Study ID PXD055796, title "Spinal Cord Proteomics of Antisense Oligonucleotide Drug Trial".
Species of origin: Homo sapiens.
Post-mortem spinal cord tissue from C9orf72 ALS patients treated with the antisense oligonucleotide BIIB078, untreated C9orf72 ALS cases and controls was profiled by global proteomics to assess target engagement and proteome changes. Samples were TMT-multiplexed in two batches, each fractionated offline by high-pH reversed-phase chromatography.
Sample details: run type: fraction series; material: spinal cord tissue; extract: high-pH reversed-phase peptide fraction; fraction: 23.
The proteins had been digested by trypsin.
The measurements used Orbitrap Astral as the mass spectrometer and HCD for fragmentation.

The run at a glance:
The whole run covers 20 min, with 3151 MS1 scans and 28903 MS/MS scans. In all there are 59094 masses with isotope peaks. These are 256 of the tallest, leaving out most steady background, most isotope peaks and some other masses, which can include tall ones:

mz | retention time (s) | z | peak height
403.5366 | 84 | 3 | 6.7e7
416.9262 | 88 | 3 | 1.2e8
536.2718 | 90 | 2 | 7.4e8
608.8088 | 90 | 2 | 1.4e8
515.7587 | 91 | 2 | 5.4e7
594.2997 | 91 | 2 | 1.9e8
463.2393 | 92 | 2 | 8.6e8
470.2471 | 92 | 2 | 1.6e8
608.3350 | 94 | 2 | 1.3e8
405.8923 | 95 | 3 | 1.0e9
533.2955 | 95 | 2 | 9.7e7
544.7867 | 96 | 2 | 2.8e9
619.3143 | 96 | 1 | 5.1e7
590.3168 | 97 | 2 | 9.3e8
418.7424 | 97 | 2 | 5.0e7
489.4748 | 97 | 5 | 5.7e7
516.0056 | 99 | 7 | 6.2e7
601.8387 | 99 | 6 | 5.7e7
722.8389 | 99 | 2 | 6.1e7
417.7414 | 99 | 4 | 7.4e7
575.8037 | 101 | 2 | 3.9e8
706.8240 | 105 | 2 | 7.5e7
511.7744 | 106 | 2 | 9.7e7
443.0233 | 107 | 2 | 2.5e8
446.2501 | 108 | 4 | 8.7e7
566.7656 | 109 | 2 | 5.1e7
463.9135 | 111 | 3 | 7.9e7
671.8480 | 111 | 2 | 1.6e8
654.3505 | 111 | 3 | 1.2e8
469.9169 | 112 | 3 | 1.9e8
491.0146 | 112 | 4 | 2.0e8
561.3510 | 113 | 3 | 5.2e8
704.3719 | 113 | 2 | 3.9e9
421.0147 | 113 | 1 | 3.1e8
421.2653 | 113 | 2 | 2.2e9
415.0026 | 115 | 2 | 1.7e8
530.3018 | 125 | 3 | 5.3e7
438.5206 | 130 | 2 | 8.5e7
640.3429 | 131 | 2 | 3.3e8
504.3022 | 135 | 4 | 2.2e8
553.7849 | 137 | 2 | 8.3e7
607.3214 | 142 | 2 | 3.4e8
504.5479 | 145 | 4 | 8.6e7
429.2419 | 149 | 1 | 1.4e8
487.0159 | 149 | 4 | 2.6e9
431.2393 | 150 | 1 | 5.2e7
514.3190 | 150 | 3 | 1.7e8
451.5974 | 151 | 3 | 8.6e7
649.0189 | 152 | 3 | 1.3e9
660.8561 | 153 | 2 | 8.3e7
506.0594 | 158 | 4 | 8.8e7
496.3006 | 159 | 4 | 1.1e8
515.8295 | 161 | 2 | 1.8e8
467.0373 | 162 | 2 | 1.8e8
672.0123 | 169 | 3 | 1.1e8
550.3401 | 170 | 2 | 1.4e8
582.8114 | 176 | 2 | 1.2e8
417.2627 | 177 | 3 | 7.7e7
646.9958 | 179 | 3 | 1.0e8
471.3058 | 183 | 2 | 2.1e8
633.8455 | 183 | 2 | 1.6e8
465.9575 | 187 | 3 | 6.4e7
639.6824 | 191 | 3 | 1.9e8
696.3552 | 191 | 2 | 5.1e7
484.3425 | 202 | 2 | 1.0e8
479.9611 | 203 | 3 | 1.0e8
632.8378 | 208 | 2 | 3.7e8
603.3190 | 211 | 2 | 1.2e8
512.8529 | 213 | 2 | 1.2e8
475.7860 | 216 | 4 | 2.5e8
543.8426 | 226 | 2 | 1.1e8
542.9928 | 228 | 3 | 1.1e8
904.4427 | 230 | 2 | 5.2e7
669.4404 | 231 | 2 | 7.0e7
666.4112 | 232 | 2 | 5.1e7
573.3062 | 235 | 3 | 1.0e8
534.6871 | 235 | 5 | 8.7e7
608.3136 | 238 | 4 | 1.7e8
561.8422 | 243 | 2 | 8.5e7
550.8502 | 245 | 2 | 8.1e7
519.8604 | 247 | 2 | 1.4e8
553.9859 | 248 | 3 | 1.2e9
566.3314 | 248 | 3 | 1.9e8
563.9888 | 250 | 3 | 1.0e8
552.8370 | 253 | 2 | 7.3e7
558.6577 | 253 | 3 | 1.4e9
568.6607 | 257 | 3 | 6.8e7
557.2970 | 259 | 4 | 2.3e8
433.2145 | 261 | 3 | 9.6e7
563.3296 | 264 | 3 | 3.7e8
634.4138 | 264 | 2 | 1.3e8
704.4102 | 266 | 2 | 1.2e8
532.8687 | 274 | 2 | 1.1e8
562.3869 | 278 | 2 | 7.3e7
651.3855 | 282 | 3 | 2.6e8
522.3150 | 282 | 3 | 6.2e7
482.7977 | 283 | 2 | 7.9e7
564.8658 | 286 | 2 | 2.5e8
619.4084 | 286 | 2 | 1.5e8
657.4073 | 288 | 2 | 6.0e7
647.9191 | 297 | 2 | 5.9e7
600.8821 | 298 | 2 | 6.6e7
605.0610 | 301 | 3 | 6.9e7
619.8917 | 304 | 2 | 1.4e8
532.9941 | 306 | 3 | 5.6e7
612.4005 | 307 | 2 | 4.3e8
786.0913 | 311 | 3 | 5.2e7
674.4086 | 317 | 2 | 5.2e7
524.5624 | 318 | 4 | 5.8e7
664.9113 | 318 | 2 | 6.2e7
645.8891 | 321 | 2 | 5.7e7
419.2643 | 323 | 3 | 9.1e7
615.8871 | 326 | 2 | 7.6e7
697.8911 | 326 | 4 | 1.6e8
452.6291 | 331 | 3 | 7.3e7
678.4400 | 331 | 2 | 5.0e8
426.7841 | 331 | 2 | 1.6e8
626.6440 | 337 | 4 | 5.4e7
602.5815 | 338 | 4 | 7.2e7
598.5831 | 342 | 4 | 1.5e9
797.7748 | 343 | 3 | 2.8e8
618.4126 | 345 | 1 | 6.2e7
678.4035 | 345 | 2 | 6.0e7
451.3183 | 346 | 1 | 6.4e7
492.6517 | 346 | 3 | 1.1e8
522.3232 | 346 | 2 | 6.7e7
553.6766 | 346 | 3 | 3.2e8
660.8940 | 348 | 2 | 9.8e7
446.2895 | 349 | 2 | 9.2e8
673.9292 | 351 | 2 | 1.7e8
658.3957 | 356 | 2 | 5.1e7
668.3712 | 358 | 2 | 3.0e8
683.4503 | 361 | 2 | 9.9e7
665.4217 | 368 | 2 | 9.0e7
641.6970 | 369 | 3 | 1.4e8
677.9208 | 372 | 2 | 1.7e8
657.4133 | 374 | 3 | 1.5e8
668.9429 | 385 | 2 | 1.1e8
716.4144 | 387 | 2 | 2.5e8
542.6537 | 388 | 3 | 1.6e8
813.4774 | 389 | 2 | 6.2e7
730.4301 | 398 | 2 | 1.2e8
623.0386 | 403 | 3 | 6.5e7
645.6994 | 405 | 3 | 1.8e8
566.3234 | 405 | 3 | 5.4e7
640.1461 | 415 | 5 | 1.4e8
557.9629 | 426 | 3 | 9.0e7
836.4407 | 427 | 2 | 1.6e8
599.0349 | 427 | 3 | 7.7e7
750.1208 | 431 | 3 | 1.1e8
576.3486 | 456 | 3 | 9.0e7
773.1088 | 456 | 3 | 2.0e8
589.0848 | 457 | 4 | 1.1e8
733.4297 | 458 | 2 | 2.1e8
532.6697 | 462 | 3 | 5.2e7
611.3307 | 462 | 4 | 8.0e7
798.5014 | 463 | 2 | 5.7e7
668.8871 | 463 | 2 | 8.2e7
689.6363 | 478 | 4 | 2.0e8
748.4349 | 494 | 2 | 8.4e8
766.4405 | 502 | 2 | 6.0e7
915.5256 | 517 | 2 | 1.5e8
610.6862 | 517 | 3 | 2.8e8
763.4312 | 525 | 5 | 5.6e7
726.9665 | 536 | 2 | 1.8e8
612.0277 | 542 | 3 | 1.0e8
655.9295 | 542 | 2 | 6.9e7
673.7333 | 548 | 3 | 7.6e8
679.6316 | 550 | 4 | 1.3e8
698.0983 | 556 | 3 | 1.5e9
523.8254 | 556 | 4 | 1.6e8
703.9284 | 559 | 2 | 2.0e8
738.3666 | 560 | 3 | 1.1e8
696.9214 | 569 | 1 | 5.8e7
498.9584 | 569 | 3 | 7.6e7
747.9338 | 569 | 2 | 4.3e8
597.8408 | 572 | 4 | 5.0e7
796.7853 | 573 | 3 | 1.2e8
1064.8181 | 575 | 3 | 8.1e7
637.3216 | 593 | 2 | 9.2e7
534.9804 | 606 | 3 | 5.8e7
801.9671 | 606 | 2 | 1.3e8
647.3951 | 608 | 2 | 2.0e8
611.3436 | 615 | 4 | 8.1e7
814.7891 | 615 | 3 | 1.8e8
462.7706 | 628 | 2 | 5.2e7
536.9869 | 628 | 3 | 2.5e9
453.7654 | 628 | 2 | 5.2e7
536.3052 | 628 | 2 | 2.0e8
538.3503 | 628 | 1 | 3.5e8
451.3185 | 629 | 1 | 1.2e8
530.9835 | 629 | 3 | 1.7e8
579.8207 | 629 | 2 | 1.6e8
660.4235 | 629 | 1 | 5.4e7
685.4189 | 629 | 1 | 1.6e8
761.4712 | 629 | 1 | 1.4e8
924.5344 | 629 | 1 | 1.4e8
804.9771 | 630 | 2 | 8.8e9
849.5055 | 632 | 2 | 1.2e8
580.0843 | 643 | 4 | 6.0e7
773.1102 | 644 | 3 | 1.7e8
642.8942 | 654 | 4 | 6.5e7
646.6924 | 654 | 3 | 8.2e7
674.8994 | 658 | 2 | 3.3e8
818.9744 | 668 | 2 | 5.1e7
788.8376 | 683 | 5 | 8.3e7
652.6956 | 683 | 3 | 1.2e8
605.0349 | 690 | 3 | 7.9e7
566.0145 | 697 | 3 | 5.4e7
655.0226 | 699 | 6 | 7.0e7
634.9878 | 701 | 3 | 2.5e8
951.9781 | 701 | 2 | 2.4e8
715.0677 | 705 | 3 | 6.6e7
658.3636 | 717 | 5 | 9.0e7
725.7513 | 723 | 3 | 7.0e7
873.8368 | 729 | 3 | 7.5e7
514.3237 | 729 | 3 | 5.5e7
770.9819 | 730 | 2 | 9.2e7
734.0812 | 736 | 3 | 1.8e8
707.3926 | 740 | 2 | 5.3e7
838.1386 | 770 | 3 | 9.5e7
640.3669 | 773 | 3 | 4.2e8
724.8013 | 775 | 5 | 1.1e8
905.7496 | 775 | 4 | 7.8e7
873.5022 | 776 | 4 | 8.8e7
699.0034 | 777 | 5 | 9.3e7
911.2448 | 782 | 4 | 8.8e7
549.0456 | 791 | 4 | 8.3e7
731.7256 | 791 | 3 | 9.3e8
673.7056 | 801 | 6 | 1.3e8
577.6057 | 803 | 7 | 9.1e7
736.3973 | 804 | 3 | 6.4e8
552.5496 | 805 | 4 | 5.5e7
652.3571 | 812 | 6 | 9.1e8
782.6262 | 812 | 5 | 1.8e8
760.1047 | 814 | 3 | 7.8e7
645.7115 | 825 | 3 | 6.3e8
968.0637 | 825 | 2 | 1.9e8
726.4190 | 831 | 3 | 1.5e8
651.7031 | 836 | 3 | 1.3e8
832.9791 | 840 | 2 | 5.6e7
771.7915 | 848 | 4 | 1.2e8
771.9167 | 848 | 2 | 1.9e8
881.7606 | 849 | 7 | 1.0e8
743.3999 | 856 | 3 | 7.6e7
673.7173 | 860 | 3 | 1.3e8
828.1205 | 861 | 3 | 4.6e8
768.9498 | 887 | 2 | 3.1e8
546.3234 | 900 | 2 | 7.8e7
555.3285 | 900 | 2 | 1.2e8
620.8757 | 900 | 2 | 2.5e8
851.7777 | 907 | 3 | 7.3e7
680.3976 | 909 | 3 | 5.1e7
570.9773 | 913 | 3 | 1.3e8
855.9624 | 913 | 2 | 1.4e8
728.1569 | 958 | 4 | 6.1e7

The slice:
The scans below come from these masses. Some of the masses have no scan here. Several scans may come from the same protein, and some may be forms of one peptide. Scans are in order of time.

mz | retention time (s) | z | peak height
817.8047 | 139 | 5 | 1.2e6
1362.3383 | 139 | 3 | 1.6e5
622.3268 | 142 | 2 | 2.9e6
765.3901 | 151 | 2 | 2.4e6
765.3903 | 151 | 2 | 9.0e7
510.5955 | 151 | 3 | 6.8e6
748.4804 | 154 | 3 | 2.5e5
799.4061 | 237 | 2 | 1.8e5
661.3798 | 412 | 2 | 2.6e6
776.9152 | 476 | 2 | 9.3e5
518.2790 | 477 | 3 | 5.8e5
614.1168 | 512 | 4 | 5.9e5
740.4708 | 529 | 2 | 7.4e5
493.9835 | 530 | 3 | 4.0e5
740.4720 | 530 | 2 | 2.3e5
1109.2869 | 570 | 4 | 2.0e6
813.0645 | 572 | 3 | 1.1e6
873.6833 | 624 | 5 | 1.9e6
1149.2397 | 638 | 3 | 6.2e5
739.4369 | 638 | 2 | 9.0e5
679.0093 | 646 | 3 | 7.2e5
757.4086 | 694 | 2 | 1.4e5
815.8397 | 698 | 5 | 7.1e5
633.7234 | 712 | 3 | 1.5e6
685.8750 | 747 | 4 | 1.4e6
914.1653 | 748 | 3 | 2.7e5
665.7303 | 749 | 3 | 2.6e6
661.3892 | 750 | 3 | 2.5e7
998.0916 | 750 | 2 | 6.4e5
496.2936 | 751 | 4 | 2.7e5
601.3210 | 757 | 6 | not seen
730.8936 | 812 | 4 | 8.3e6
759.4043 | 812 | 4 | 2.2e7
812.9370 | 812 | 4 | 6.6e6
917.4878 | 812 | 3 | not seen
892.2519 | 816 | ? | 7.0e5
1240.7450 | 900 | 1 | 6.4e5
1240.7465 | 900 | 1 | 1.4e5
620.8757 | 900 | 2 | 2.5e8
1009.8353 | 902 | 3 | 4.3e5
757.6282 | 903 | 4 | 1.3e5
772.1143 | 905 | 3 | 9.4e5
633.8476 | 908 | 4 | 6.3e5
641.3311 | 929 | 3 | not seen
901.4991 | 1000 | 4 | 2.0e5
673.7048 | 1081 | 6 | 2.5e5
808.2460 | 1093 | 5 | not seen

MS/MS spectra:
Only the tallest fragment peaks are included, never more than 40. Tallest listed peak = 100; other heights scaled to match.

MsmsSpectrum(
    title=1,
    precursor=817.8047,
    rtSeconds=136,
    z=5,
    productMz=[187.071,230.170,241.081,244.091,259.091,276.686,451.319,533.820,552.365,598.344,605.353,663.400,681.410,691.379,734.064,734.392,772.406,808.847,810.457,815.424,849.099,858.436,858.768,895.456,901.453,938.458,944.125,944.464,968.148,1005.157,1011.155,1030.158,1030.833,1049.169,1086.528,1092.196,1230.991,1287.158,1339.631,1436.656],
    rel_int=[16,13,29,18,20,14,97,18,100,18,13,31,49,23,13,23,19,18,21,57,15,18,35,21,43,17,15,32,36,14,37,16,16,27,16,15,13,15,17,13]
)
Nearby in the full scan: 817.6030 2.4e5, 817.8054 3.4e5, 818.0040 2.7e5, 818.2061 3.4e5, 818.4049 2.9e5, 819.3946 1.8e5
Top candidate: [+304.2071]-EAK[+304.2071]EEEGK[+304.2071]EEEGGEEEEAEGGEEETK[+304.2071] selected as M+1 [high]
From: Neurofilament heavy polypeptide (NEFH, P12036)
Fragment assignments: 451.319 = y1, 552.365 = y2, 276.686 = y2++, 681.410 = y3, 810.457 = y4, 533.820 = b4++, 598.344 = b5++, 691.379 = b7++, 605.353 = b8+++, 734.392 = b11+++, 772.406 = b13+++, 815.424 = b14+++, 1287.158 = b15++, 858.436 = b15+++, 901.453 = b16+++, 944.464 = b17+++, 968.148 = b18+++, 1011.155 = b19+++, 1030.158 = b20+++, 1049.169 = b21+++, 1092.196 = b22+++, 663.400 = y3-H2O, 1436.656 = y21-NH3++, 187.071 = int. EG, 241.081 = int. EE-H2O, 244.091 = int. EGG, 259.091 = int. EE, 858.768 = b15+++ isotope

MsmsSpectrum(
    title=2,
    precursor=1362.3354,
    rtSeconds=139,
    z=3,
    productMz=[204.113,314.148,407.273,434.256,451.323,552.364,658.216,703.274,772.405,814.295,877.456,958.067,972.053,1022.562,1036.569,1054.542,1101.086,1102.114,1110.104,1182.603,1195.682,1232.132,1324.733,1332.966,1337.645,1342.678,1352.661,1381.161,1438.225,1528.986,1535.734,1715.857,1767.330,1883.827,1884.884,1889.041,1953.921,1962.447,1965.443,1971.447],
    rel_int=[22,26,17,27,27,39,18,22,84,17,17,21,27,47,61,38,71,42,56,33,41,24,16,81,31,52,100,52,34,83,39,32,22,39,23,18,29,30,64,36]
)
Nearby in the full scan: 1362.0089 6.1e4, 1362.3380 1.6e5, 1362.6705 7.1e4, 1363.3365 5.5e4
Top candidate: [+304.2071]-EAK[+304.2071]EEEGK[+304.2071]EEEGGEEEEAEGGEEETK[+304.2071] selected as M+1 [fairly high]
From: Neurofilament heavy polypeptide (NEFH, P12036)
Fragment assignments: 451.323 = y1, 552.364 = y2, 1182.603 = y8, 1883.827 = y15, 434.256 = b1, 1195.682 = b5, 1324.733 = b6, 972.053 = b9++, 1036.569 = b10++, 1101.086 = b11++, 1342.678 = b16-H2O++, 1535.734 = b20-H2O++

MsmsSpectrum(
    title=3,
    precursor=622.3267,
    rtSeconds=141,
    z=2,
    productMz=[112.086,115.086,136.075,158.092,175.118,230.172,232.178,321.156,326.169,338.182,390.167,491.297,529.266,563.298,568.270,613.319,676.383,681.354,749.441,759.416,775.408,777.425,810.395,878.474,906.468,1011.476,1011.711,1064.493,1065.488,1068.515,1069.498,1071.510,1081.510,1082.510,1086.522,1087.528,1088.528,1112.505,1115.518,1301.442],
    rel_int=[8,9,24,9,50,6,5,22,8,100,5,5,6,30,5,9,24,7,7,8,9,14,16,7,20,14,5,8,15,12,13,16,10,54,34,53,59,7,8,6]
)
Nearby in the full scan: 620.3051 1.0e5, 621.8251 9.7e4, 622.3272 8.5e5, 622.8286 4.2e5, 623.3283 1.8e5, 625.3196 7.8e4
Top candidate: [+304.2071]-EEITEYR [high]
From: Neurofilament heavy polypeptide (NEFH, P12036)
Fragment assignments: 175.118 = y1, 338.182 = y2, 568.270 = y4, 681.354 = y5, 810.395 = y6, 563.298 = b2, 676.383 = b3, 777.425 = b4, 906.468 = b5, 158.092 = y1-NH3, 321.156 = y2-NH3, 759.416 = b4-H2O, 878.474 = a5, 613.319 = precursor-H2O++, 112.086 = Imm-R-NH3, 136.075 = Imm-Y

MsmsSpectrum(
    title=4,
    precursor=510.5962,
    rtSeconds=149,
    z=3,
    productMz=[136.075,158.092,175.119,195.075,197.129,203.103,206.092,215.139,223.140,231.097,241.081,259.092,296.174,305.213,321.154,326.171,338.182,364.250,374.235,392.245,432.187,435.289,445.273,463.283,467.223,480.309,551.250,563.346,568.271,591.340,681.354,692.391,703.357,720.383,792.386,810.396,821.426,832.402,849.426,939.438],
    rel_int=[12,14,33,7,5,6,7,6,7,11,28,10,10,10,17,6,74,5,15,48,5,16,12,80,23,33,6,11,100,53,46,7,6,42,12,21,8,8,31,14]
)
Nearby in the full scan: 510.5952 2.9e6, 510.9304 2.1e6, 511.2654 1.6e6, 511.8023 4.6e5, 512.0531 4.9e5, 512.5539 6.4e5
Relative to scan 3, the neutral mass is about 286.13 Da heavier. Shared peaks include that scan's y1, y2, y4, y5 and y6. Shifted by that mass: that scan's b2 to 849.426 (b5 here).
Top candidate: [+304.2071]-SAQEEITEYR [high]
From: Neurofilament heavy polypeptide (NEFH, P12036)
Fragment assignments: 175.119 = y1, 338.182 = y2, 467.223 = y3, 568.271 = y4, 681.354 = y5, 810.396 = y6, 939.438 = y7, 392.245 = b1, 463.283 = b2, 591.340 = b3, 720.383 = b4, 849.426 = b5, 158.092 = y1-NH3, 321.154 = y2-NH3, 551.250 = y4-NH3, 792.386 = y6-H2O, 445.273 = b2-H2O, 703.357 = b4-NH3, 832.402 = b5-NH3, 364.250 = a1, 435.289 = a2, 563.346 = a3, 692.391 = a4, 821.426 = a5, 197.129 = int. IT-H2O, 203.103 = int. TE-CO, 215.139 = int. IT, 231.097 = int. TE, 241.081 = int. EE-H2O, 259.092 = int. EE, 136.075 = Imm-Y, 305.213 = intact tag

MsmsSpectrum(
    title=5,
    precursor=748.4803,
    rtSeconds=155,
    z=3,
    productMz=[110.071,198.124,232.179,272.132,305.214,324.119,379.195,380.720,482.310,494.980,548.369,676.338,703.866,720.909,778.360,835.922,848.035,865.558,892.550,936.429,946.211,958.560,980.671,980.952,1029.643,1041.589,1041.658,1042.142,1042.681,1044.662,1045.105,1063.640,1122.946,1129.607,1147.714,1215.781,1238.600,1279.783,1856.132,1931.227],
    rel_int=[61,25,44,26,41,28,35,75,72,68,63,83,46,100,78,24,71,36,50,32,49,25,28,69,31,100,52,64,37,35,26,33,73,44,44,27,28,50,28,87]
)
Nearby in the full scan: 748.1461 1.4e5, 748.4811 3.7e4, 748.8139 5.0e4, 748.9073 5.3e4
Top candidate: [+304.2071]-K[+304.2071]EPAVEK[+304.2071]PK[+304.2071] selected as M+1 [low]
From: Neurofilament heavy polypeptide (NEFH, P12036), if the peptide is right
Fragment assignments: 548.369 = y2, 980.671 = y3, 482.310 = b3++, 848.035 = b7++, 305.214 = intact tag

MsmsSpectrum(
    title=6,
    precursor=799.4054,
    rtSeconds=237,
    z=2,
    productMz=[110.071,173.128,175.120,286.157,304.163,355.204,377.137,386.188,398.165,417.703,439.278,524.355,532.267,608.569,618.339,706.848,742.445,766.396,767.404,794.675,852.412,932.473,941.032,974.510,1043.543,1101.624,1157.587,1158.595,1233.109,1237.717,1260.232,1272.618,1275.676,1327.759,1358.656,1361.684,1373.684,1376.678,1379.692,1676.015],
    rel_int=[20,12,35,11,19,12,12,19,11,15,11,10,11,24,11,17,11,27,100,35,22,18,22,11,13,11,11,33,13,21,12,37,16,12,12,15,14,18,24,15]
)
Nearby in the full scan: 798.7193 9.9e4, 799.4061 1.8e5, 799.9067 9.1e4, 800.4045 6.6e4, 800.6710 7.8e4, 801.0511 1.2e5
Top candidate: [+304.2071]-GM[+15.9949]DVELTVEER [fairly high]
From: 14-3-3 protein epsilon (YWHAE, P62258)
Fragment assignments: 175.120 = y1, 304.163 = y2, 532.267 = y4, 974.510 = y8, 852.412 = b5, 286.157 = y2-H2O

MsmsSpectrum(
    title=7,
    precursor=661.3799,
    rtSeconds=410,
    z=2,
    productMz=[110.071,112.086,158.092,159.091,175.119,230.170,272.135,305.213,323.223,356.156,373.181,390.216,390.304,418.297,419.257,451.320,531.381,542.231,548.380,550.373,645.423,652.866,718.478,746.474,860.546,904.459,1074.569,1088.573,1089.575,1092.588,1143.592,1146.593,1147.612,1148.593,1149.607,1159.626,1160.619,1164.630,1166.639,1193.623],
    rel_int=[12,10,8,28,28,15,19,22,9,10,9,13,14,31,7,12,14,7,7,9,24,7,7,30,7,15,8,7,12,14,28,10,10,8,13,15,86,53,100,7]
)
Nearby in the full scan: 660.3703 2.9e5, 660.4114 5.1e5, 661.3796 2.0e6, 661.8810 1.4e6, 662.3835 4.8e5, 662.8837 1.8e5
Top candidate: [+304.2071]-LLNTWTNR [high]
From: DNA-dependent protein kinase catalytic subunit (PRKDC, P78527)
Fragment assignments: 175.119 = y1, 904.459 = y7, 418.297 = b1, 531.381 = b2, 645.423 = b3, 746.474 = b4, 158.092 = y1-NH3, 272.135 = y2-NH3, 373.181 = y3-NH3, 390.304 = a1, 718.478 = a4, 652.866 = precursor-NH3++, 112.086 = Imm-R-NH3, 159.091 = Imm-W, 305.213 = intact tag

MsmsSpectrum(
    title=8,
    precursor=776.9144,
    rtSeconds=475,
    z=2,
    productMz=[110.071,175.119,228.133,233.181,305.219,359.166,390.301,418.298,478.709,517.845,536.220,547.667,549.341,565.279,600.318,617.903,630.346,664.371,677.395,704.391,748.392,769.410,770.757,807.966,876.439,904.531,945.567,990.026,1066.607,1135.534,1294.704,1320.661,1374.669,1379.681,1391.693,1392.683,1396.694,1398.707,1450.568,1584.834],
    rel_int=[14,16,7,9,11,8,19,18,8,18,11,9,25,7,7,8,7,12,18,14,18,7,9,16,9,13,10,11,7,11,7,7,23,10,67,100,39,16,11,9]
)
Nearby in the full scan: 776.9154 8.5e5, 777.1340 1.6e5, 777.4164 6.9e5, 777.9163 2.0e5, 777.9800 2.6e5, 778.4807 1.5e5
Top candidate: [+304.2071]-LMQLNLC[+57.0215]SNR [high]
From: Osteomodulin (OMD, Q99983)
Fragment assignments: 175.119 = y1, 536.220 = y4, 876.439 = y7, 1135.534 = y9, 418.298 = b1, 549.341 = b2, 677.395 = b3, 904.531 = b5, 359.166 = y3-NH3, 390.301 = a1

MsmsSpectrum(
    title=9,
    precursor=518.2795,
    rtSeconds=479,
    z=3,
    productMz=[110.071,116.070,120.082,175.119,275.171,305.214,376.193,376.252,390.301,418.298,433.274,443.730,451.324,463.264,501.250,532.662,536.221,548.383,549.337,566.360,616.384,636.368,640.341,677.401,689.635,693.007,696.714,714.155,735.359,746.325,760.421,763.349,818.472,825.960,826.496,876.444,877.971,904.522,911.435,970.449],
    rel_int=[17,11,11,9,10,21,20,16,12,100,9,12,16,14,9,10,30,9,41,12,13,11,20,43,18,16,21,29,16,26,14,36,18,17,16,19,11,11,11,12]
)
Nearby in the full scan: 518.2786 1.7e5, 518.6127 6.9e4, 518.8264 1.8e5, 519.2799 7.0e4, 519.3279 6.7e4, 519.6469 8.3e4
Same neutral mass as scan 8, in a different charge state and at about the same time. The peaks in common include scan 8's b1, b2, b3, b5, y1, y4 and y7.
Top candidate: [+304.2071]-LMQLNLC[+57.0215]SNR [high]
From: Osteomodulin (OMD, Q99983)
Fragment assignments: 175.119 = y1, 376.193 = y3, 536.221 = y4, 763.349 = y6, 876.444 = y7, 418.298 = b1, 549.337 = b2, 677.401 = b3, 904.522 = b5, 746.325 = y6-NH3, 390.301 = a1, 501.250 = int. LNLC[+57.0215], 305.214 = intact tag

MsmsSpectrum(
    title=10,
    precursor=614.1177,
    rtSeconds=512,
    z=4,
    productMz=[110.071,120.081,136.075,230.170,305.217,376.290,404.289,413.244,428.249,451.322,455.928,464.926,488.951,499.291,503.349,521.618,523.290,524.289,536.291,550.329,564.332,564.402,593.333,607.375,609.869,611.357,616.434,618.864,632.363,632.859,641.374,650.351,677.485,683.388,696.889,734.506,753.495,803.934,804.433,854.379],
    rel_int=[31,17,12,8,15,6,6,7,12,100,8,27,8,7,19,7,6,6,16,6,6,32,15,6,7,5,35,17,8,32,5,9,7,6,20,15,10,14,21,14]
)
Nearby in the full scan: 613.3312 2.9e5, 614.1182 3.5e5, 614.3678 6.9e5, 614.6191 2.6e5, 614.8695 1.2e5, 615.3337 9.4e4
Top candidate: [+304.2071]-VVLHPNYHQVDIGLIK[+304.2071] [high]
From: Haptoglobin-related protein (HPR, P00739)
Fragment assignments: 451.322 = y1, 564.402 = y2, 677.485 = y3, 734.506 = y4, 503.349 = b2, 616.434 = b3, 753.495 = b4, 564.332 = b7++, 632.859 = b8++, 696.889 = b9++, 464.926 = b9+++, 803.934 = b11++, 536.291 = b11+++, 376.290 = a1, 110.071 = Imm-H, 136.075 = Imm-Y, 804.433 = b11++ isotope

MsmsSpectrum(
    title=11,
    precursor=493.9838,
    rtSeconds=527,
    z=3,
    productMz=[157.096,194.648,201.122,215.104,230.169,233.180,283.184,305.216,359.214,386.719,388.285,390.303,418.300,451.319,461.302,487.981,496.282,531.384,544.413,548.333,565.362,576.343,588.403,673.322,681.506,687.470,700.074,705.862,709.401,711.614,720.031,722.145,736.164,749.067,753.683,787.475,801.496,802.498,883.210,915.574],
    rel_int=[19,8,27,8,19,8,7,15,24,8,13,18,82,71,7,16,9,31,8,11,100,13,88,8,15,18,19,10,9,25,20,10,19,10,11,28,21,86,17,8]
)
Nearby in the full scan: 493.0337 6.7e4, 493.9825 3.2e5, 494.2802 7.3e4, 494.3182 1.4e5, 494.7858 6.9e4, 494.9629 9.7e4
Top candidate: [+304.2071]-IIGVDINK[+304.2071] [high]
From: Alcohol dehydrogenase class-3 (ADH5, P11766)
Fragment assignments: 451.319 = y1, 565.362 = y2, 283.184 = y2++, 418.300 = b1, 531.384 = b2, 588.403 = b3, 687.470 = b4, 802.498 = b5, 915.574 = b6, 548.333 = y2-NH3, 390.303 = a1, 487.981 = precursor-H2O+++, 157.096 = int. GV, 215.104 = int. VD, 305.216 = intact tag

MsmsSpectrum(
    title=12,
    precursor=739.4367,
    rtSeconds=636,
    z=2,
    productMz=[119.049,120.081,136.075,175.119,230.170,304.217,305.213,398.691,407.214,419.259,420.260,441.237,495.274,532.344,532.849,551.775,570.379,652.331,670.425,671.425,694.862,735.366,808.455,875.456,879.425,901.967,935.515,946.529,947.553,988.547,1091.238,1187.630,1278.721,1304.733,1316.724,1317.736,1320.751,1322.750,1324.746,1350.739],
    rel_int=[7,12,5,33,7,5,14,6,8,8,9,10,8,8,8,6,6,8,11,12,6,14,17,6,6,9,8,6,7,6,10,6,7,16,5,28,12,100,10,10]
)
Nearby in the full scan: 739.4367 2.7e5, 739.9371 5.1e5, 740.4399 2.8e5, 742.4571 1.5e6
Top candidate: [+304.2071]-NLFETPILAR [fairly high]
From: Lactadherin (MFGE8, Q08431)
Fragment assignments: 175.119 = y1, 670.425 = y6, 946.529 = y8, 419.259 = b1, 532.344 = b2, 808.455 = b4, 988.547 = b6-H2O, 441.237 = int. ETPI, 120.081 = Imm-F, 305.213 = intact tag

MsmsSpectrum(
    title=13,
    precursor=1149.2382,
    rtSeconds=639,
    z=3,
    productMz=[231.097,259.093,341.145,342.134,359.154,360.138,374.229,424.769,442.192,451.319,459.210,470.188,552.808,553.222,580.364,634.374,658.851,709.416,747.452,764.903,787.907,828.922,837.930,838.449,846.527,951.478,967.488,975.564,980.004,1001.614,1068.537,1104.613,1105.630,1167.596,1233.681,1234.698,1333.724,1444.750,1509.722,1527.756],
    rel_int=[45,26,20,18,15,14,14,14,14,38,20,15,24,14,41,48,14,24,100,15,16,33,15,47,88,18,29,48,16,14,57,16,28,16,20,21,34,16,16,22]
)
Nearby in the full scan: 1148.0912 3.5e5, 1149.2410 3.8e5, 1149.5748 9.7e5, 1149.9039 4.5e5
Top candidate: [+304.2071]-ETVIVEEQTEETQVTEEVTEEEEK[+304.2071] [high]
From: Neurofilament heavy polypeptide (NEFH, P12036)
Fragment assignments: 451.319 = y1, 580.364 = y2, 709.416 = y3, 838.449 = y4, 967.488 = y5, 1068.537 = y6, 1167.596 = y7, 634.374 = b3, 747.452 = b4, 846.527 = b5, 975.564 = b6, 1104.613 = b7, 1333.724 = b9, 1509.722 = y10-NH3, 1444.750 = b10-H2O, 231.097 = int. TE, 259.093 = int. EE, 341.145 = int. EQT-H2O, 359.154 = int. EQT, 459.210 = int. VTEE

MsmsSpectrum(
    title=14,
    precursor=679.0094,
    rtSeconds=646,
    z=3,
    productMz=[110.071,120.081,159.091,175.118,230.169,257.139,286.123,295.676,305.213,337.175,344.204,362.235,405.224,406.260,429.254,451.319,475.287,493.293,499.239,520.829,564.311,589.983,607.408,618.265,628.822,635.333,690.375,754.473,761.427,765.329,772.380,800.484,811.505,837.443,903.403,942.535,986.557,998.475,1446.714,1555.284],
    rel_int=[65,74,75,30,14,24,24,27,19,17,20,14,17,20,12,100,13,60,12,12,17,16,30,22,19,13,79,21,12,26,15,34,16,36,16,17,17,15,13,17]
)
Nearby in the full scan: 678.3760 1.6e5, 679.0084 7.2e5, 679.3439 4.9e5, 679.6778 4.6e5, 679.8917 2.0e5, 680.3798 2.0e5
Top candidate: [+304.2071]-TSPPLWFHFPC[+57.0215]ADR [high]
From: Kelch domain-containing protein 9 (KLHDC9, Q8NEP7)
Fragment assignments: 175.118 = y1, 618.265 = y5, 765.329 = y6, 406.260 = b1, 493.293 = b2, 800.484 = b5, 986.557 = b6, 110.071 = Imm-H, 120.081 = Imm-F, 159.091 = Imm-W, 305.213 = intact tag

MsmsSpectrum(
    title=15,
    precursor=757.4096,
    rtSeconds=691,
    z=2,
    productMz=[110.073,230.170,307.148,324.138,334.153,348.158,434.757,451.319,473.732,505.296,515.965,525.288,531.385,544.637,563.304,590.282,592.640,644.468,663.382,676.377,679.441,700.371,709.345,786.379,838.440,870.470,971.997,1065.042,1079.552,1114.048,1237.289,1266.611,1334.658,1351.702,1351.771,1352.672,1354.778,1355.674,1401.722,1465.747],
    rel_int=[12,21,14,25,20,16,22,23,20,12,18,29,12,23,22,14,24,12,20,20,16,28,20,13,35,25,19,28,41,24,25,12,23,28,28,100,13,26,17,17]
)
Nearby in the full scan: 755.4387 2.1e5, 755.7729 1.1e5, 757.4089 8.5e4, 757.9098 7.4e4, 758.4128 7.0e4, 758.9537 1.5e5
Top candidate: [+304.2071]-EAWFPASFVR [low]
From: Spermatogenesis-associated protein 13 (SPATA13, Q96N96), if the peptide is right
Fragment assignments: 676.377 = y6, 505.296 = b2, 838.440 = b4, 663.382 = a3

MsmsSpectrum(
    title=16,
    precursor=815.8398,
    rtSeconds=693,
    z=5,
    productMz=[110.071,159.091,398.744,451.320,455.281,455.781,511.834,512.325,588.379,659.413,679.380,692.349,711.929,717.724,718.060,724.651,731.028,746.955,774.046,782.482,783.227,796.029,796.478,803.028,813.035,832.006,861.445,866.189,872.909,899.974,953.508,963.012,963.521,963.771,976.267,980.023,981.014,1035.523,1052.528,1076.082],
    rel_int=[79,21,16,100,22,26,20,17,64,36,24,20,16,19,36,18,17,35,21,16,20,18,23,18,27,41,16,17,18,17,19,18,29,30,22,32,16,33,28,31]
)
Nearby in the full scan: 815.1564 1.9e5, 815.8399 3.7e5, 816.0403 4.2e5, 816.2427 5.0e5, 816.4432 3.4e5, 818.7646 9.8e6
Top candidate: [+304.2071]-K[+304.2071]VADALTNAVAHVDDM[+15.9949]PNALSALSDLHAHK[+304.2071] + a sodium ion in place of a proton (+21.982 Da) (site open) [very low]
From: Hemoglobin subunit alpha (HBA1, P69905) (or a close relative), if the peptide is right
Fragment assignments: 451.320 = y1, 588.379 = y2, 659.413 = y3, 796.478 = y4, 398.744 = y4++, 455.281 = y5++, 963.012 = y15++, 511.834 = b4++, 746.955 = b9++, 832.006 = b11++, 679.380 = b14+++, 1076.082 = b15++, 717.724 = b15+++, 110.071 = Imm-H, 718.060 = b15+++ isotope, 963.521 = y15++ isotope

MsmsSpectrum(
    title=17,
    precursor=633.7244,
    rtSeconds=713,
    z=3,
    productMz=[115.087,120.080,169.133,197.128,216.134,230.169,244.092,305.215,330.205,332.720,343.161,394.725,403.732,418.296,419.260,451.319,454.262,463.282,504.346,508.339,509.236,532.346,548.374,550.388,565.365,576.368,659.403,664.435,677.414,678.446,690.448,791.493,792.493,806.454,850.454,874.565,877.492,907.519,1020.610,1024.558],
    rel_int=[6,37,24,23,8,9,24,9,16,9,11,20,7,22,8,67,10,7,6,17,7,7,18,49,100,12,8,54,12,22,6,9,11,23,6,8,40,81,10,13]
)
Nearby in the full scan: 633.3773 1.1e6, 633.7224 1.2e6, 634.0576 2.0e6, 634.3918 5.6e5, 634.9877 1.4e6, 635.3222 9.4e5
Top candidate: [+304.2071]-LFVQDLATRVK[+304.2071] selected as M+1 [fairly high]
From: Kinesin-1 heavy chain (KIF5B, P33176)
Fragment assignments: 451.319 = y1, 550.388 = y2, 418.296 = b1, 565.365 = b2, 664.435 = b3, 792.493 = b4, 907.519 = b5, 1020.610 = b6, 244.092 = int. QD, 343.161 = int. VQD, 120.080 = Imm-F, 305.215 = intact tag

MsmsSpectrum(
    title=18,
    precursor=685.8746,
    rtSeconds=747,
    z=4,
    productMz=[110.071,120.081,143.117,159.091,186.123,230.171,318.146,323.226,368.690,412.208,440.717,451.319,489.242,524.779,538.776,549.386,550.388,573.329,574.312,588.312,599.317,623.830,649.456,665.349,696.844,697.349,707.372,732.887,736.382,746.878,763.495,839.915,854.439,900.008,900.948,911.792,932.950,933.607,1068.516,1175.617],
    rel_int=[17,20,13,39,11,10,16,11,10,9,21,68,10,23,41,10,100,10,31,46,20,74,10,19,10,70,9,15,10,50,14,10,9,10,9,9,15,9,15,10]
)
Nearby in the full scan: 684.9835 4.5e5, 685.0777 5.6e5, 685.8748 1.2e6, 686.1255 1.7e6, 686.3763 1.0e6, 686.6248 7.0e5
Top candidate: [+304.2071]-YMHSGPVVAM[+15.9949]VWEGLNVVK[+304.2071] [high]
From: Isoform 3 of Nucleoside diphosphate kinase B (NME2, P22392-2) (or a close relative)
Fragment assignments: 451.319 = y1, 550.388 = y2, 649.456 = y3, 763.495 = y4, 933.607 = y6, 599.317 = b2, 736.382 = b3, 368.690 = b3++, 412.208 = b4++, 440.717 = b5++, 489.242 = b6++, 538.776 = b7++, 1175.617 = b8, 588.312 = b8++, 623.830 = b9++, 697.349 = b10++, 746.878 = b11++, 839.915 = b12++, 932.950 = b14++, 318.146 = int. VAM[+15.9949], 110.071 = Imm-H, 159.091 = Imm-W

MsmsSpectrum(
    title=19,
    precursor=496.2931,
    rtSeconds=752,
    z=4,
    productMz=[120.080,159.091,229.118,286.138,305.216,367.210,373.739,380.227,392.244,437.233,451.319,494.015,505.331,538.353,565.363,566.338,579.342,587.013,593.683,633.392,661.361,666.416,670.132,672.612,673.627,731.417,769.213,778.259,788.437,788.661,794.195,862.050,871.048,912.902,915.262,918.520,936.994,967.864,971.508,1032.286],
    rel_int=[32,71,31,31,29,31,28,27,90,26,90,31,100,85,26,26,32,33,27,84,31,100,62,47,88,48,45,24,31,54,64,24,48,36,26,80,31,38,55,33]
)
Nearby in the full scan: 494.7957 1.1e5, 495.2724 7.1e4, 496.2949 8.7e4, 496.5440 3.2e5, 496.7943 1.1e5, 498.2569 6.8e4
Top candidate: [+304.2071]-SIQLDGLVWGASK[+304.2071] [high]
From: Elongation factor 1-delta (EEF1D, P29692)
Fragment assignments: 451.319 = y1, 538.353 = y2, 666.416 = y4, 392.244 = b1, 505.331 = b2, 633.392 = b3, 918.520 = b6, 286.138 = int. LDG, 159.091 = Imm-W, 305.216 = intact tag

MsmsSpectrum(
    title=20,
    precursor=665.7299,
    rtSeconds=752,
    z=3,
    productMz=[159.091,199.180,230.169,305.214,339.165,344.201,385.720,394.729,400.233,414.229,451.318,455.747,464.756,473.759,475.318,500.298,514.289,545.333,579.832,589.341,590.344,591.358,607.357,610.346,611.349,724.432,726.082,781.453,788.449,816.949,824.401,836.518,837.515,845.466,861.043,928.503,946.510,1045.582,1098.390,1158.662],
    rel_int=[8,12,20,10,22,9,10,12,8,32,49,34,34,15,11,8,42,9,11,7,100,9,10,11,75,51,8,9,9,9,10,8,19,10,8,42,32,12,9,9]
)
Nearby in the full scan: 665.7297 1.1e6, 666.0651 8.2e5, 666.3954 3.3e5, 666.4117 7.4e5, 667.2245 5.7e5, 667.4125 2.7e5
Top candidate: [+304.2071]-GLDPTGTVILLC[+57.0215]K[+304.2071] [high]
From: Superkiller complex protein 2 (SKIC2, Q15477)
Fragment assignments: 451.318 = y1, 611.349 = y2, 724.432 = y3, 837.515 = y4, 475.318 = b2, 590.344 = b3, 788.449 = b5, 845.466 = b6, 946.510 = b7, 1045.582 = b8, 1158.662 = b9, 928.503 = b7-H2O, 305.214 = intact tag

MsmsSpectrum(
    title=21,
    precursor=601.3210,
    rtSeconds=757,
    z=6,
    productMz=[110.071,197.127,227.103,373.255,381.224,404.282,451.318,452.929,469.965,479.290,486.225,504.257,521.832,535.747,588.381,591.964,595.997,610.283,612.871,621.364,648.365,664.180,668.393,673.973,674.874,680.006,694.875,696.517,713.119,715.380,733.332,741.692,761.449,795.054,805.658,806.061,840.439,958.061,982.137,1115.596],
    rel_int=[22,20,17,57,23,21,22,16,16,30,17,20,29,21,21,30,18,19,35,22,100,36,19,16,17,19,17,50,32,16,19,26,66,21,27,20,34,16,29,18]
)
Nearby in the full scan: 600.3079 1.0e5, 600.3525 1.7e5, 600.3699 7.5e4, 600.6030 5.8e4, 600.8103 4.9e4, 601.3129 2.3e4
Top candidate: no reliable match

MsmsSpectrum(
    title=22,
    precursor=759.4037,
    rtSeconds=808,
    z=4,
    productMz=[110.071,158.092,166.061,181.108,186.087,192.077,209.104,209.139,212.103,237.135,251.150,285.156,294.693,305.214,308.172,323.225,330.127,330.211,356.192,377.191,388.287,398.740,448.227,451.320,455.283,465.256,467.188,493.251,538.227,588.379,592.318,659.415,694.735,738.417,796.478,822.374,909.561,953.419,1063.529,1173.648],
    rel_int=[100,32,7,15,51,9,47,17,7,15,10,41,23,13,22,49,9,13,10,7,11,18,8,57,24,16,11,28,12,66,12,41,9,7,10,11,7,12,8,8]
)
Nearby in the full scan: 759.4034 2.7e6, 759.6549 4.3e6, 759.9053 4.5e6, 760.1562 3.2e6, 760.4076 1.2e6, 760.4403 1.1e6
Top candidate: [+304.2071]-NAVAHVDDMPNALSALSDLHAHK[+304.2071] [low]
From: Hemoglobin subunit alpha (HBA1, P69905) (or a close relative), if the peptide is right
Fragment assignments: 451.320 = y1, 588.379 = y2, 294.693 = y2++, 659.415 = y3, 330.211 = y3++, 796.478 = y4, 398.740 = y4++, 909.561 = y5, 455.283 = y5++, 1063.529 = b18++, 158.092 = int. NA-CO, 181.108 = int. AH-CO, 186.087 = int. NA, 209.104 = int. AH, 209.139 = int. HV-CO, 212.103 = int. PN, 237.135 = int. HV, 251.150 = int. LH, 308.172 = int. VAH, 330.127 = int. VDD, 467.188 = int. HVDD, 110.071 = Imm-H, 305.214 = intact tag

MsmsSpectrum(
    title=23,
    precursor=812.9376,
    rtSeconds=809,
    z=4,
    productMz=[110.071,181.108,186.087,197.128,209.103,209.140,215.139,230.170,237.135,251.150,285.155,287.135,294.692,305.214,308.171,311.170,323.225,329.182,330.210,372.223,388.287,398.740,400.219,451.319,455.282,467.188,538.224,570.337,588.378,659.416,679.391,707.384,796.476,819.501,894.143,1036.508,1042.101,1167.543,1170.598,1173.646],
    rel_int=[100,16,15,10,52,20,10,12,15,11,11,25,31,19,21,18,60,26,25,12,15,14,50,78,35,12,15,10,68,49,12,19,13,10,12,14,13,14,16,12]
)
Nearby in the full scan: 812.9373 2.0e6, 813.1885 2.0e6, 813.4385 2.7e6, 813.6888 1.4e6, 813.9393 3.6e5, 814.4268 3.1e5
Top candidate: [+304.2071]-LTNAVAHVDDMPNALSALSDLHAHK[+304.2071] [low]
From: Hemoglobin subunit alpha (HBA1, P69905) (or a close relative), if the peptide is right
Fragment assignments: 451.319 = y1, 588.378 = y2, 294.692 = y2++, 659.416 = y3, 330.210 = y3++, 796.476 = y4, 398.740 = y4++, 455.282 = y5++, 1170.598 = b20++, 181.108 = int. AH-CO, 186.087 = int. NA, 209.103 = int. AH, 209.140 = int. HV-CO, 237.135 = int. HV, 251.150 = int. LH, 285.155 = int. NAV, 287.135 = int. TNA, 308.171 = int. VAH, 467.188 = int. HVDD, 110.071 = Imm-H, 305.214 = intact tag

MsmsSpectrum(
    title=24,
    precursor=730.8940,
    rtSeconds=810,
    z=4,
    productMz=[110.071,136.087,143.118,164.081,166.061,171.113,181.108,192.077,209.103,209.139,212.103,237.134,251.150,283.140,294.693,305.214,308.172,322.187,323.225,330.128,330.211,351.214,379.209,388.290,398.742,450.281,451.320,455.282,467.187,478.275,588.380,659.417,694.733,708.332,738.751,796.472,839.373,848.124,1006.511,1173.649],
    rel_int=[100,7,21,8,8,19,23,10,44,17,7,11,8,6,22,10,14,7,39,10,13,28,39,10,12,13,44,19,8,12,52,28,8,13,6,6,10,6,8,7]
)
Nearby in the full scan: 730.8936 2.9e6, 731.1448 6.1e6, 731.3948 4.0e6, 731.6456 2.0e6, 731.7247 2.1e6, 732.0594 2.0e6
Top candidate: [+304.2071]-AVAHVDDMPNALSALSDLHAHK[+304.2071] [low]
From: Hemoglobin subunit alpha (HBA1, P69905) (or a close relative), if the peptide is right
Fragment assignments: 451.320 = y1, 588.380 = y2, 294.693 = y2++, 659.417 = y3, 330.211 = y3++, 796.472 = y4, 398.742 = y4++, 455.282 = y5++, 1006.511 = b17++, 143.118 = int. VA-CO, 171.113 = int. VA, 181.108 = int. AH-CO, 209.103 = int. AH, 209.139 = int. HV-CO, 212.103 = int. PN, 237.134 = int. HV, 251.150 = int. LH, 283.140 = int. PNA, 308.172 = int. VAH, 322.187 = int. LHA, 330.128 = int. VDD, 467.187 = int. HVDD, 110.071 = Imm-H, 305.214 = intact tag

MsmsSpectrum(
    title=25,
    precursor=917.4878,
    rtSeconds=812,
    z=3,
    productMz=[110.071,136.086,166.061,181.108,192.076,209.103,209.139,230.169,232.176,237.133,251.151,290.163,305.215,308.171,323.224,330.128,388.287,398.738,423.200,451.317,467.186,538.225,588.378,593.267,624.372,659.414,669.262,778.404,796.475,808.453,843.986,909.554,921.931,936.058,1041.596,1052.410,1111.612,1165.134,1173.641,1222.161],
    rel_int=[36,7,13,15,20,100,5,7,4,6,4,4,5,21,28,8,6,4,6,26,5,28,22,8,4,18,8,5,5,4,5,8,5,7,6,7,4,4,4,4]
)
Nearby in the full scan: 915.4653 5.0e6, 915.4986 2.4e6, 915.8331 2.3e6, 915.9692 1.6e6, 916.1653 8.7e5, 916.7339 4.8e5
Top candidate: [+304.2071]-AHVDDMPNALSALSDLHAHK[+304.2071] [fairly high]
From: Hemoglobin subunit alpha (HBA1, P69905) (or a close relative)
Fragment assignments: 451.317 = y1, 588.378 = y2, 659.414 = y3, 796.475 = y4, 398.738 = y4++, 909.554 = y5, 1111.612 = y7, 330.128 = int. VDD, 467.186 = int. HVDD, 110.071 = Imm-H, 305.215 = intact tag

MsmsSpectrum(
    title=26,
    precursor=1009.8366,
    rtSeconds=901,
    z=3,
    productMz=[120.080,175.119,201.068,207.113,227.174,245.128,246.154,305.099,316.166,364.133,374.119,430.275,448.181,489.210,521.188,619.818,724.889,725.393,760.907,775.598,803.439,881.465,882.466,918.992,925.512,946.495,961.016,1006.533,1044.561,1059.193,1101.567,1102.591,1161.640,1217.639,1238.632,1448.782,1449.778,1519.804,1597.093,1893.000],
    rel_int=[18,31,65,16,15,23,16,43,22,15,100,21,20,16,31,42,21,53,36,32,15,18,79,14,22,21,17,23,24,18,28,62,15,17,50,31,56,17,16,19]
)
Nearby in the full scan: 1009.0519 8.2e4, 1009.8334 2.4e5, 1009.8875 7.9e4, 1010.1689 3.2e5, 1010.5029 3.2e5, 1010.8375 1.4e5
Top candidate: [+42.0106]-MMSFGGADALLGAPFAPLHGGGSLHYALAR [fairly high]
From: Neurofilament heavy polypeptide (NEFH, P12036)
Fragment assignments: 175.119 = y1, 246.154 = y2, 430.275 = y4, 1044.561 = y10, 1101.567 = y11, 1238.632 = y12, 619.818 = y12++, 1448.782 = y14, 724.889 = y14++, 1519.804 = y15, 882.466 = y17++, 946.495 = y19++, 305.099 = b2, 374.119 = b3-H2O, 521.188 = b4-H2O, 364.133 = a3, 227.174 = int. LL, 245.128 = int. PF, 316.166 = int. APF, 120.080 = Imm-F

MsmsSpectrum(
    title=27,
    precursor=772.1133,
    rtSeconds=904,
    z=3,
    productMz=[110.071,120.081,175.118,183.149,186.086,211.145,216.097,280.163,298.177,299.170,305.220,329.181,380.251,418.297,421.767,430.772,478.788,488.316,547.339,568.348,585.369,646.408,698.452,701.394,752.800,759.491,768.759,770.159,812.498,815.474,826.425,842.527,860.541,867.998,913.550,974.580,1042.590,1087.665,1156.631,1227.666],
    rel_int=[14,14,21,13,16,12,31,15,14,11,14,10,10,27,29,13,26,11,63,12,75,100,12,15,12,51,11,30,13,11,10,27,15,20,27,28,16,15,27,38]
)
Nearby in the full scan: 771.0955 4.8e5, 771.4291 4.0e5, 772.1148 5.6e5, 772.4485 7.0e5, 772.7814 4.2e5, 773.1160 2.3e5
Top candidate: [+304.2071]-LEVLTNLANETNIPTVLR [high]
From: AP-3 complex subunit beta-2 (AP3B2, Q13367)
Fragment assignments: 175.118 = y1, 488.316 = y4, 585.369 = y5, 698.452 = y6, 812.498 = y7, 913.550 = y8, 1042.590 = y9, 1156.631 = y10, 1227.666 = y11, 418.297 = b1, 547.339 = b2, 646.408 = b3, 759.491 = b4, 860.541 = b5, 974.580 = b6, 1087.665 = b7, 568.348 = y5-NH3, 842.527 = b5-H2O, 183.149 = int. IP-CO, 186.086 = int. AN, 211.145 = int. IP, 216.097 = int. TN, 280.163 = int. PTV-H2O, 298.177 = int. PTV, 299.170 = int. NLA, 329.181 = int. LTN

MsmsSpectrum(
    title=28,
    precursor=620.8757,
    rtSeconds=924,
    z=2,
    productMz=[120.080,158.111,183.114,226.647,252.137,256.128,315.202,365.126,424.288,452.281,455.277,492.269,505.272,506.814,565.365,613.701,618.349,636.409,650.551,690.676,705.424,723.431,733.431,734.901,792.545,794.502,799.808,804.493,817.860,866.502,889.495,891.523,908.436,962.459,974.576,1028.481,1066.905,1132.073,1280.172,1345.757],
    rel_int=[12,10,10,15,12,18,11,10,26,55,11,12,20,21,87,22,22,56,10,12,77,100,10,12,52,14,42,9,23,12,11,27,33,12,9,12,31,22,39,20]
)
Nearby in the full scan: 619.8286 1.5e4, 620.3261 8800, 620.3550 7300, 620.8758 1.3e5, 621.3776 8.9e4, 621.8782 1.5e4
Top candidate: [+304.2071]-FLASVSTVL [fairly high]
From: Hemoglobin subunit alpha (HBA1, P69905) (or a close relative)
Fragment assignments: 452.281 = b1, 565.365 = b2, 636.409 = b3, 723.431 = b4, 705.424 = b4-H2O, 804.493 = b5-H2O, 891.523 = b6-H2O, 424.288 = a1, 120.080 = Imm-F

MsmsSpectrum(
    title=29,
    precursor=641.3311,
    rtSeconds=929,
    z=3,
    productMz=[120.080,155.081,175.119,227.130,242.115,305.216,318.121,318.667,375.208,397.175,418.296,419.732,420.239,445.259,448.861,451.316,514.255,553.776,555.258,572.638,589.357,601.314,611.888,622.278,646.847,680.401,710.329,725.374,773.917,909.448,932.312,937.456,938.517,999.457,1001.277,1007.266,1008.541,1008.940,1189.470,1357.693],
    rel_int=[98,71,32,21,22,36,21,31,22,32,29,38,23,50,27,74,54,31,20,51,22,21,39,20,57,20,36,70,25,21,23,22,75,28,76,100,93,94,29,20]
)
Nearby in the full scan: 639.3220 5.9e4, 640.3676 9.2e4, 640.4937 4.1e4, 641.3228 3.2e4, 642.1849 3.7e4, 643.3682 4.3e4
Top candidate: [+304.2071]-DFSAFINLVEFC[+57.0215]R [fairly high]
From: DNA-dependent protein kinase catalytic subunit (PRKDC, P78527)
Fragment assignments: 175.119 = y1, 710.329 = y5, 937.456 = y7, 420.239 = b1, 725.374 = b4, 318.121 = y2-NH3, 120.080 = Imm-F, 305.216 = intact tag

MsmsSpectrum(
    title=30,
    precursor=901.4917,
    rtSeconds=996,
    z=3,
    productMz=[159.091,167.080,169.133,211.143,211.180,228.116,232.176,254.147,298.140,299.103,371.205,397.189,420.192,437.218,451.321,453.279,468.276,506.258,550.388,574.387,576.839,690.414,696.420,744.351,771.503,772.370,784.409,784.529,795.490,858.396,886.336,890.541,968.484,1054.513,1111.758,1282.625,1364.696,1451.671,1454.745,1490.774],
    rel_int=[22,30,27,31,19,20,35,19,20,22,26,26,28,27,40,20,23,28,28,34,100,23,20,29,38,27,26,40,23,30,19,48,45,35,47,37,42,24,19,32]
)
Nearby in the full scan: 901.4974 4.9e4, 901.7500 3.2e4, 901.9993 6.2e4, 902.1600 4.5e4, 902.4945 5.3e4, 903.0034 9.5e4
Top candidate: [+304.2071]-YMN[+0.9840]SGPVVAMVWEGLNVVK[+304.2071] [low]
From: Isoform 3 of Nucleoside diphosphate kinase B (NME2, P22392-2) (or a close relative), if the peptide is right
Fragment assignments: 451.321 = y1, 550.388 = y2, 468.276 = b1, 858.396 = b5, 1054.513 = b7, 1454.745 = b11, 159.091 = Imm-W

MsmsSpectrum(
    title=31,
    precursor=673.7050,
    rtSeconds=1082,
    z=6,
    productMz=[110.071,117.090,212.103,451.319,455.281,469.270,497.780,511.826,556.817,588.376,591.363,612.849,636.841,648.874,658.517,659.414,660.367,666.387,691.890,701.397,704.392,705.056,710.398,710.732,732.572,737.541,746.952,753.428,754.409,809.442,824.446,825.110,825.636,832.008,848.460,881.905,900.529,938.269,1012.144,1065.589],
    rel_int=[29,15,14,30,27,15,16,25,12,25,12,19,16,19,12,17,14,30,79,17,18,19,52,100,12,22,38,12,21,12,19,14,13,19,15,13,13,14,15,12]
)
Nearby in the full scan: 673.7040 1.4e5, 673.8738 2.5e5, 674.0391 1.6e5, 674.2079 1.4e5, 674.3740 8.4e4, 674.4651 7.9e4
Relative to scan 25, the neutral mass is about 1286.74 Da heavier. The peaks in common include scan 25's y1, y2 and y3.
Top candidate: [+304.2071]-K[+304.2071]VADALTNAVAHVDDMPNALSALSDLHAHK[+304.2071] [fairly high]
From: Hemoglobin subunit alpha (HBA1, P69905) (or a close relative)
Fragment assignments: 451.319 = y1, 588.376 = y2, 659.414 = y3, 455.281 = y5++, 612.849 = y8++, 691.890 = y10++, 511.826 = b4++, 746.952 = b9++, 832.008 = b11++, 900.529 = b12++, 710.398 = b15+++, 824.446 = b18+++, 212.103 = int. PN, 110.071 = Imm-H, 710.732 = b15+++ isotope

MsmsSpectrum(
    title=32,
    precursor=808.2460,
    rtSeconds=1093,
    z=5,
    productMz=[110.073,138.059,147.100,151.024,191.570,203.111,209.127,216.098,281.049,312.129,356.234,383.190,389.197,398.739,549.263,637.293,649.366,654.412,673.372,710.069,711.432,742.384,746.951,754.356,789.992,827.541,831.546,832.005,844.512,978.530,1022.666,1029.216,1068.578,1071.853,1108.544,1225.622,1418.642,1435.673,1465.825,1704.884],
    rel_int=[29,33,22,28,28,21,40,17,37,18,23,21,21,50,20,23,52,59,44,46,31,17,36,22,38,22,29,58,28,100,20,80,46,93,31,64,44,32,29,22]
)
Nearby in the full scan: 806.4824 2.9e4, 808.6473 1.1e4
Top candidate: [+304.2071]-K[+304.2071]VADALTNAVAHVDDMPNALSALSDLHAHK[+304.2071] [low]
From: Hemoglobin subunit alpha (HBA1, P69905) (or a close relative), if the peptide is right
Fragment assignments: 398.739 = y4++, 654.412 = b7++, 711.432 = b8++, 746.951 = b9++, 832.005 = b11++, 110.073 = Imm-H

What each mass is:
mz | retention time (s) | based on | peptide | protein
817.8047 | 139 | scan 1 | [+304.2071]-EAK[+304.2071]EEEGK[+304.2071]EEEGGEEEEAEGGEEETK[+304.2071] selected as M+1 | NEFH
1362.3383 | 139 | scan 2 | [+304.2071]-EAK[+304.2071]EEEGK[+304.2071]EEEGGEEEEAEGGEEETK[+304.2071] selected as M+1 | NEFH
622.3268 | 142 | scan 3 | [+304.2071]-EEITEYR | NEFH
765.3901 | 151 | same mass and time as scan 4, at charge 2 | [+304.2071]-SAQEEITEYR | NEFH
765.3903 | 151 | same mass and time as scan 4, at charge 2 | [+304.2071]-SAQEEITEYR | NEFH
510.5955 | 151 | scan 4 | [+304.2071]-SAQEEITEYR | NEFH
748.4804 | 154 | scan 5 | [+304.2071]-K[+304.2071]EPAVEK[+304.2071]PK[+304.2071] selected as M+1 (only a guess) | NEFH, if the peptide is right
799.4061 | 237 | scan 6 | [+304.2071]-GM[+15.9949]DVELTVEER | YWHAE
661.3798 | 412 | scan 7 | [+304.2071]-LLNTWTNR | PRKDC
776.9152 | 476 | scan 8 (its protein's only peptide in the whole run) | [+304.2071]-LMQLNLC[+57.0215]SNR | OMD (rests on one peptide)
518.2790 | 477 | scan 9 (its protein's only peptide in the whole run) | [+304.2071]-LMQLNLC[+57.0215]SNR | OMD (rests on one peptide)
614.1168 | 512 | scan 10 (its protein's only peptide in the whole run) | [+304.2071]-VVLHPNYHQVDIGLIK[+304.2071] | HPR (rests on one peptide)
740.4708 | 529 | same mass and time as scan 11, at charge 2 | [+304.2071]-IIGVDINK[+304.2071] | ADH5
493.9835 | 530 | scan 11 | [+304.2071]-IIGVDINK[+304.2071] | ADH5
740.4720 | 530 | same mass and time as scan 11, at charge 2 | [+304.2071]-IIGVDINK[+304.2071] | ADH5
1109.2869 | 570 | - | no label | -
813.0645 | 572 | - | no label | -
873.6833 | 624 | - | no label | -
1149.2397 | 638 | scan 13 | [+304.2071]-ETVIVEEQTEETQVTEEVTEEEEK[+304.2071] | NEFH
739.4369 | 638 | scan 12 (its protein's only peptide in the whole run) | [+304.2071]-NLFETPILAR | MFGE8 (rests on one peptide)
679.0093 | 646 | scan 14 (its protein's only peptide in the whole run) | [+304.2071]-TSPPLWFHFPC[+57.0215]ADR | KLHDC9 (rests on one peptide)
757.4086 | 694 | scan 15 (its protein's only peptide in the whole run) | [+304.2071]-EAWFPASFVR (uncertain) | SPATA13, if the peptide is right (rests on one peptide)
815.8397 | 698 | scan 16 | [+304.2071]-K[+304.2071]VADALTNAVAHVDDM[+15.9949]PNALSALSDLHAHK[+304.2071] plus a sodium ion in place of a proton (+21.982 Da), site not determined (only a guess) | HBA1 (or a close relative), if the peptide is right
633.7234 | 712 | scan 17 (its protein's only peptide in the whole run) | [+304.2071]-LFVQDLATRVK[+304.2071] selected as M+1 | KIF5B (rests on one peptide)
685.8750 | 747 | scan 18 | [+304.2071]-YMHSGPVVAM[+15.9949]VWEGLNVVK[+304.2071] | NME2 (or a close relative)
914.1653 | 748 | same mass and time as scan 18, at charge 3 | [+304.2071]-YMHSGPVVAM[+15.9949]VWEGLNVVK[+304.2071] | NME2 (or a close relative)
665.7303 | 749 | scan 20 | [+304.2071]-GLDPTGTVILLC[+57.0215]K[+304.2071] | SKIC2
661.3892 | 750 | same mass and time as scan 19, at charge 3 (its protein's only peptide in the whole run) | [+304.2071]-SIQLDGLVWGASK[+304.2071] | EEF1D (rests on one peptide)
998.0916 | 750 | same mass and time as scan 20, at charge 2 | [+304.2071]-GLDPTGTVILLC[+57.0215]K[+304.2071] | SKIC2
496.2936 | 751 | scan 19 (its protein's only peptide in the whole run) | [+304.2071]-SIQLDGLVWGASK[+304.2071] | EEF1D (rests on one peptide)
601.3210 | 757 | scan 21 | no label | -
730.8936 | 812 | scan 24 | [+304.2071]-AVAHVDDMPNALSALSDLHAHK[+304.2071] (uncertain) | HBA1 (or a close relative), if the peptide is right
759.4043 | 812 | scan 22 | [+304.2071]-NAVAHVDDMPNALSALSDLHAHK[+304.2071] (uncertain) | HBA1 (or a close relative), if the peptide is right
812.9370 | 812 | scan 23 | [+304.2071]-LTNAVAHVDDMPNALSALSDLHAHK[+304.2071] (uncertain) | HBA1 (or a close relative), if the peptide is right
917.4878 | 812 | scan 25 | [+304.2071]-AHVDDMPNALSALSDLHAHK[+304.2071] | HBA1 (or a close relative)
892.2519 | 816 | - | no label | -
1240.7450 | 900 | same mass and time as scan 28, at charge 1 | [+304.2071]-FLASVSTVL | HBA1 (or a close relative)
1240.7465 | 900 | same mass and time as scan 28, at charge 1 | [+304.2071]-FLASVSTVL | HBA1 (or a close relative)
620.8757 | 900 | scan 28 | [+304.2071]-FLASVSTVL | HBA1 (or a close relative)
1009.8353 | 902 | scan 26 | [+42.0106]-MMSFGGADALLGAPFAPLHGGGSLHYALAR | NEFH
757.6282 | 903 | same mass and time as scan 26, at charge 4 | [+42.0106]-MMSFGGADALLGAPFAPLHGGGSLHYALAR | NEFH
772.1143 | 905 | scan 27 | [+304.2071]-LEVLTNLANETNIPTVLR | AP3B2
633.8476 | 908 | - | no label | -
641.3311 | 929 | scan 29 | [+304.2071]-DFSAFINLVEFC[+57.0215]R | PRKDC
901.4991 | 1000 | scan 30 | [+304.2071]-YMN[+0.9840]SGPVVAMVWEGLNVVK[+304.2071] (only a guess) | NME2 (or a close relative), if the peptide is right
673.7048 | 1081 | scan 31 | [+304.2071]-K[+304.2071]VADALTNAVAHVDDMPNALSALSDLHAHK[+304.2071] | HBA1 (or a close relative)
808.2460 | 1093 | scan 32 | [+304.2071]-K[+304.2071]VADALTNAVAHVDDMPNALSALSDLHAHK[+304.2071] (uncertain) | HBA1 (or a close relative), if the peptide is right

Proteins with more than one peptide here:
- Scans 1, 2, 3, 4, 13 and 26: 5 peptides of Neurofilament heavy polypeptide (NEFH, P12036). These scans cover residues 1-30, 313-322 and 453-502 of its 1020 residues. Scan 5 may belong here too.
- Scans 7 and 29: 2 peptides of DNA-dependent protein kinase catalytic subunit (PRKDC, P78527). These scans cover residues 619-631 and 3160-3167 of its 4128 residues.
- Scans 25, 28 and 31: 3 peptides of Hemoglobin subunit alpha (HBA1, P69905). These scans cover residues 62-91 and 129-137 of its 142 residues. Scans 16, 22, 23, 24 and 32 may belong here too.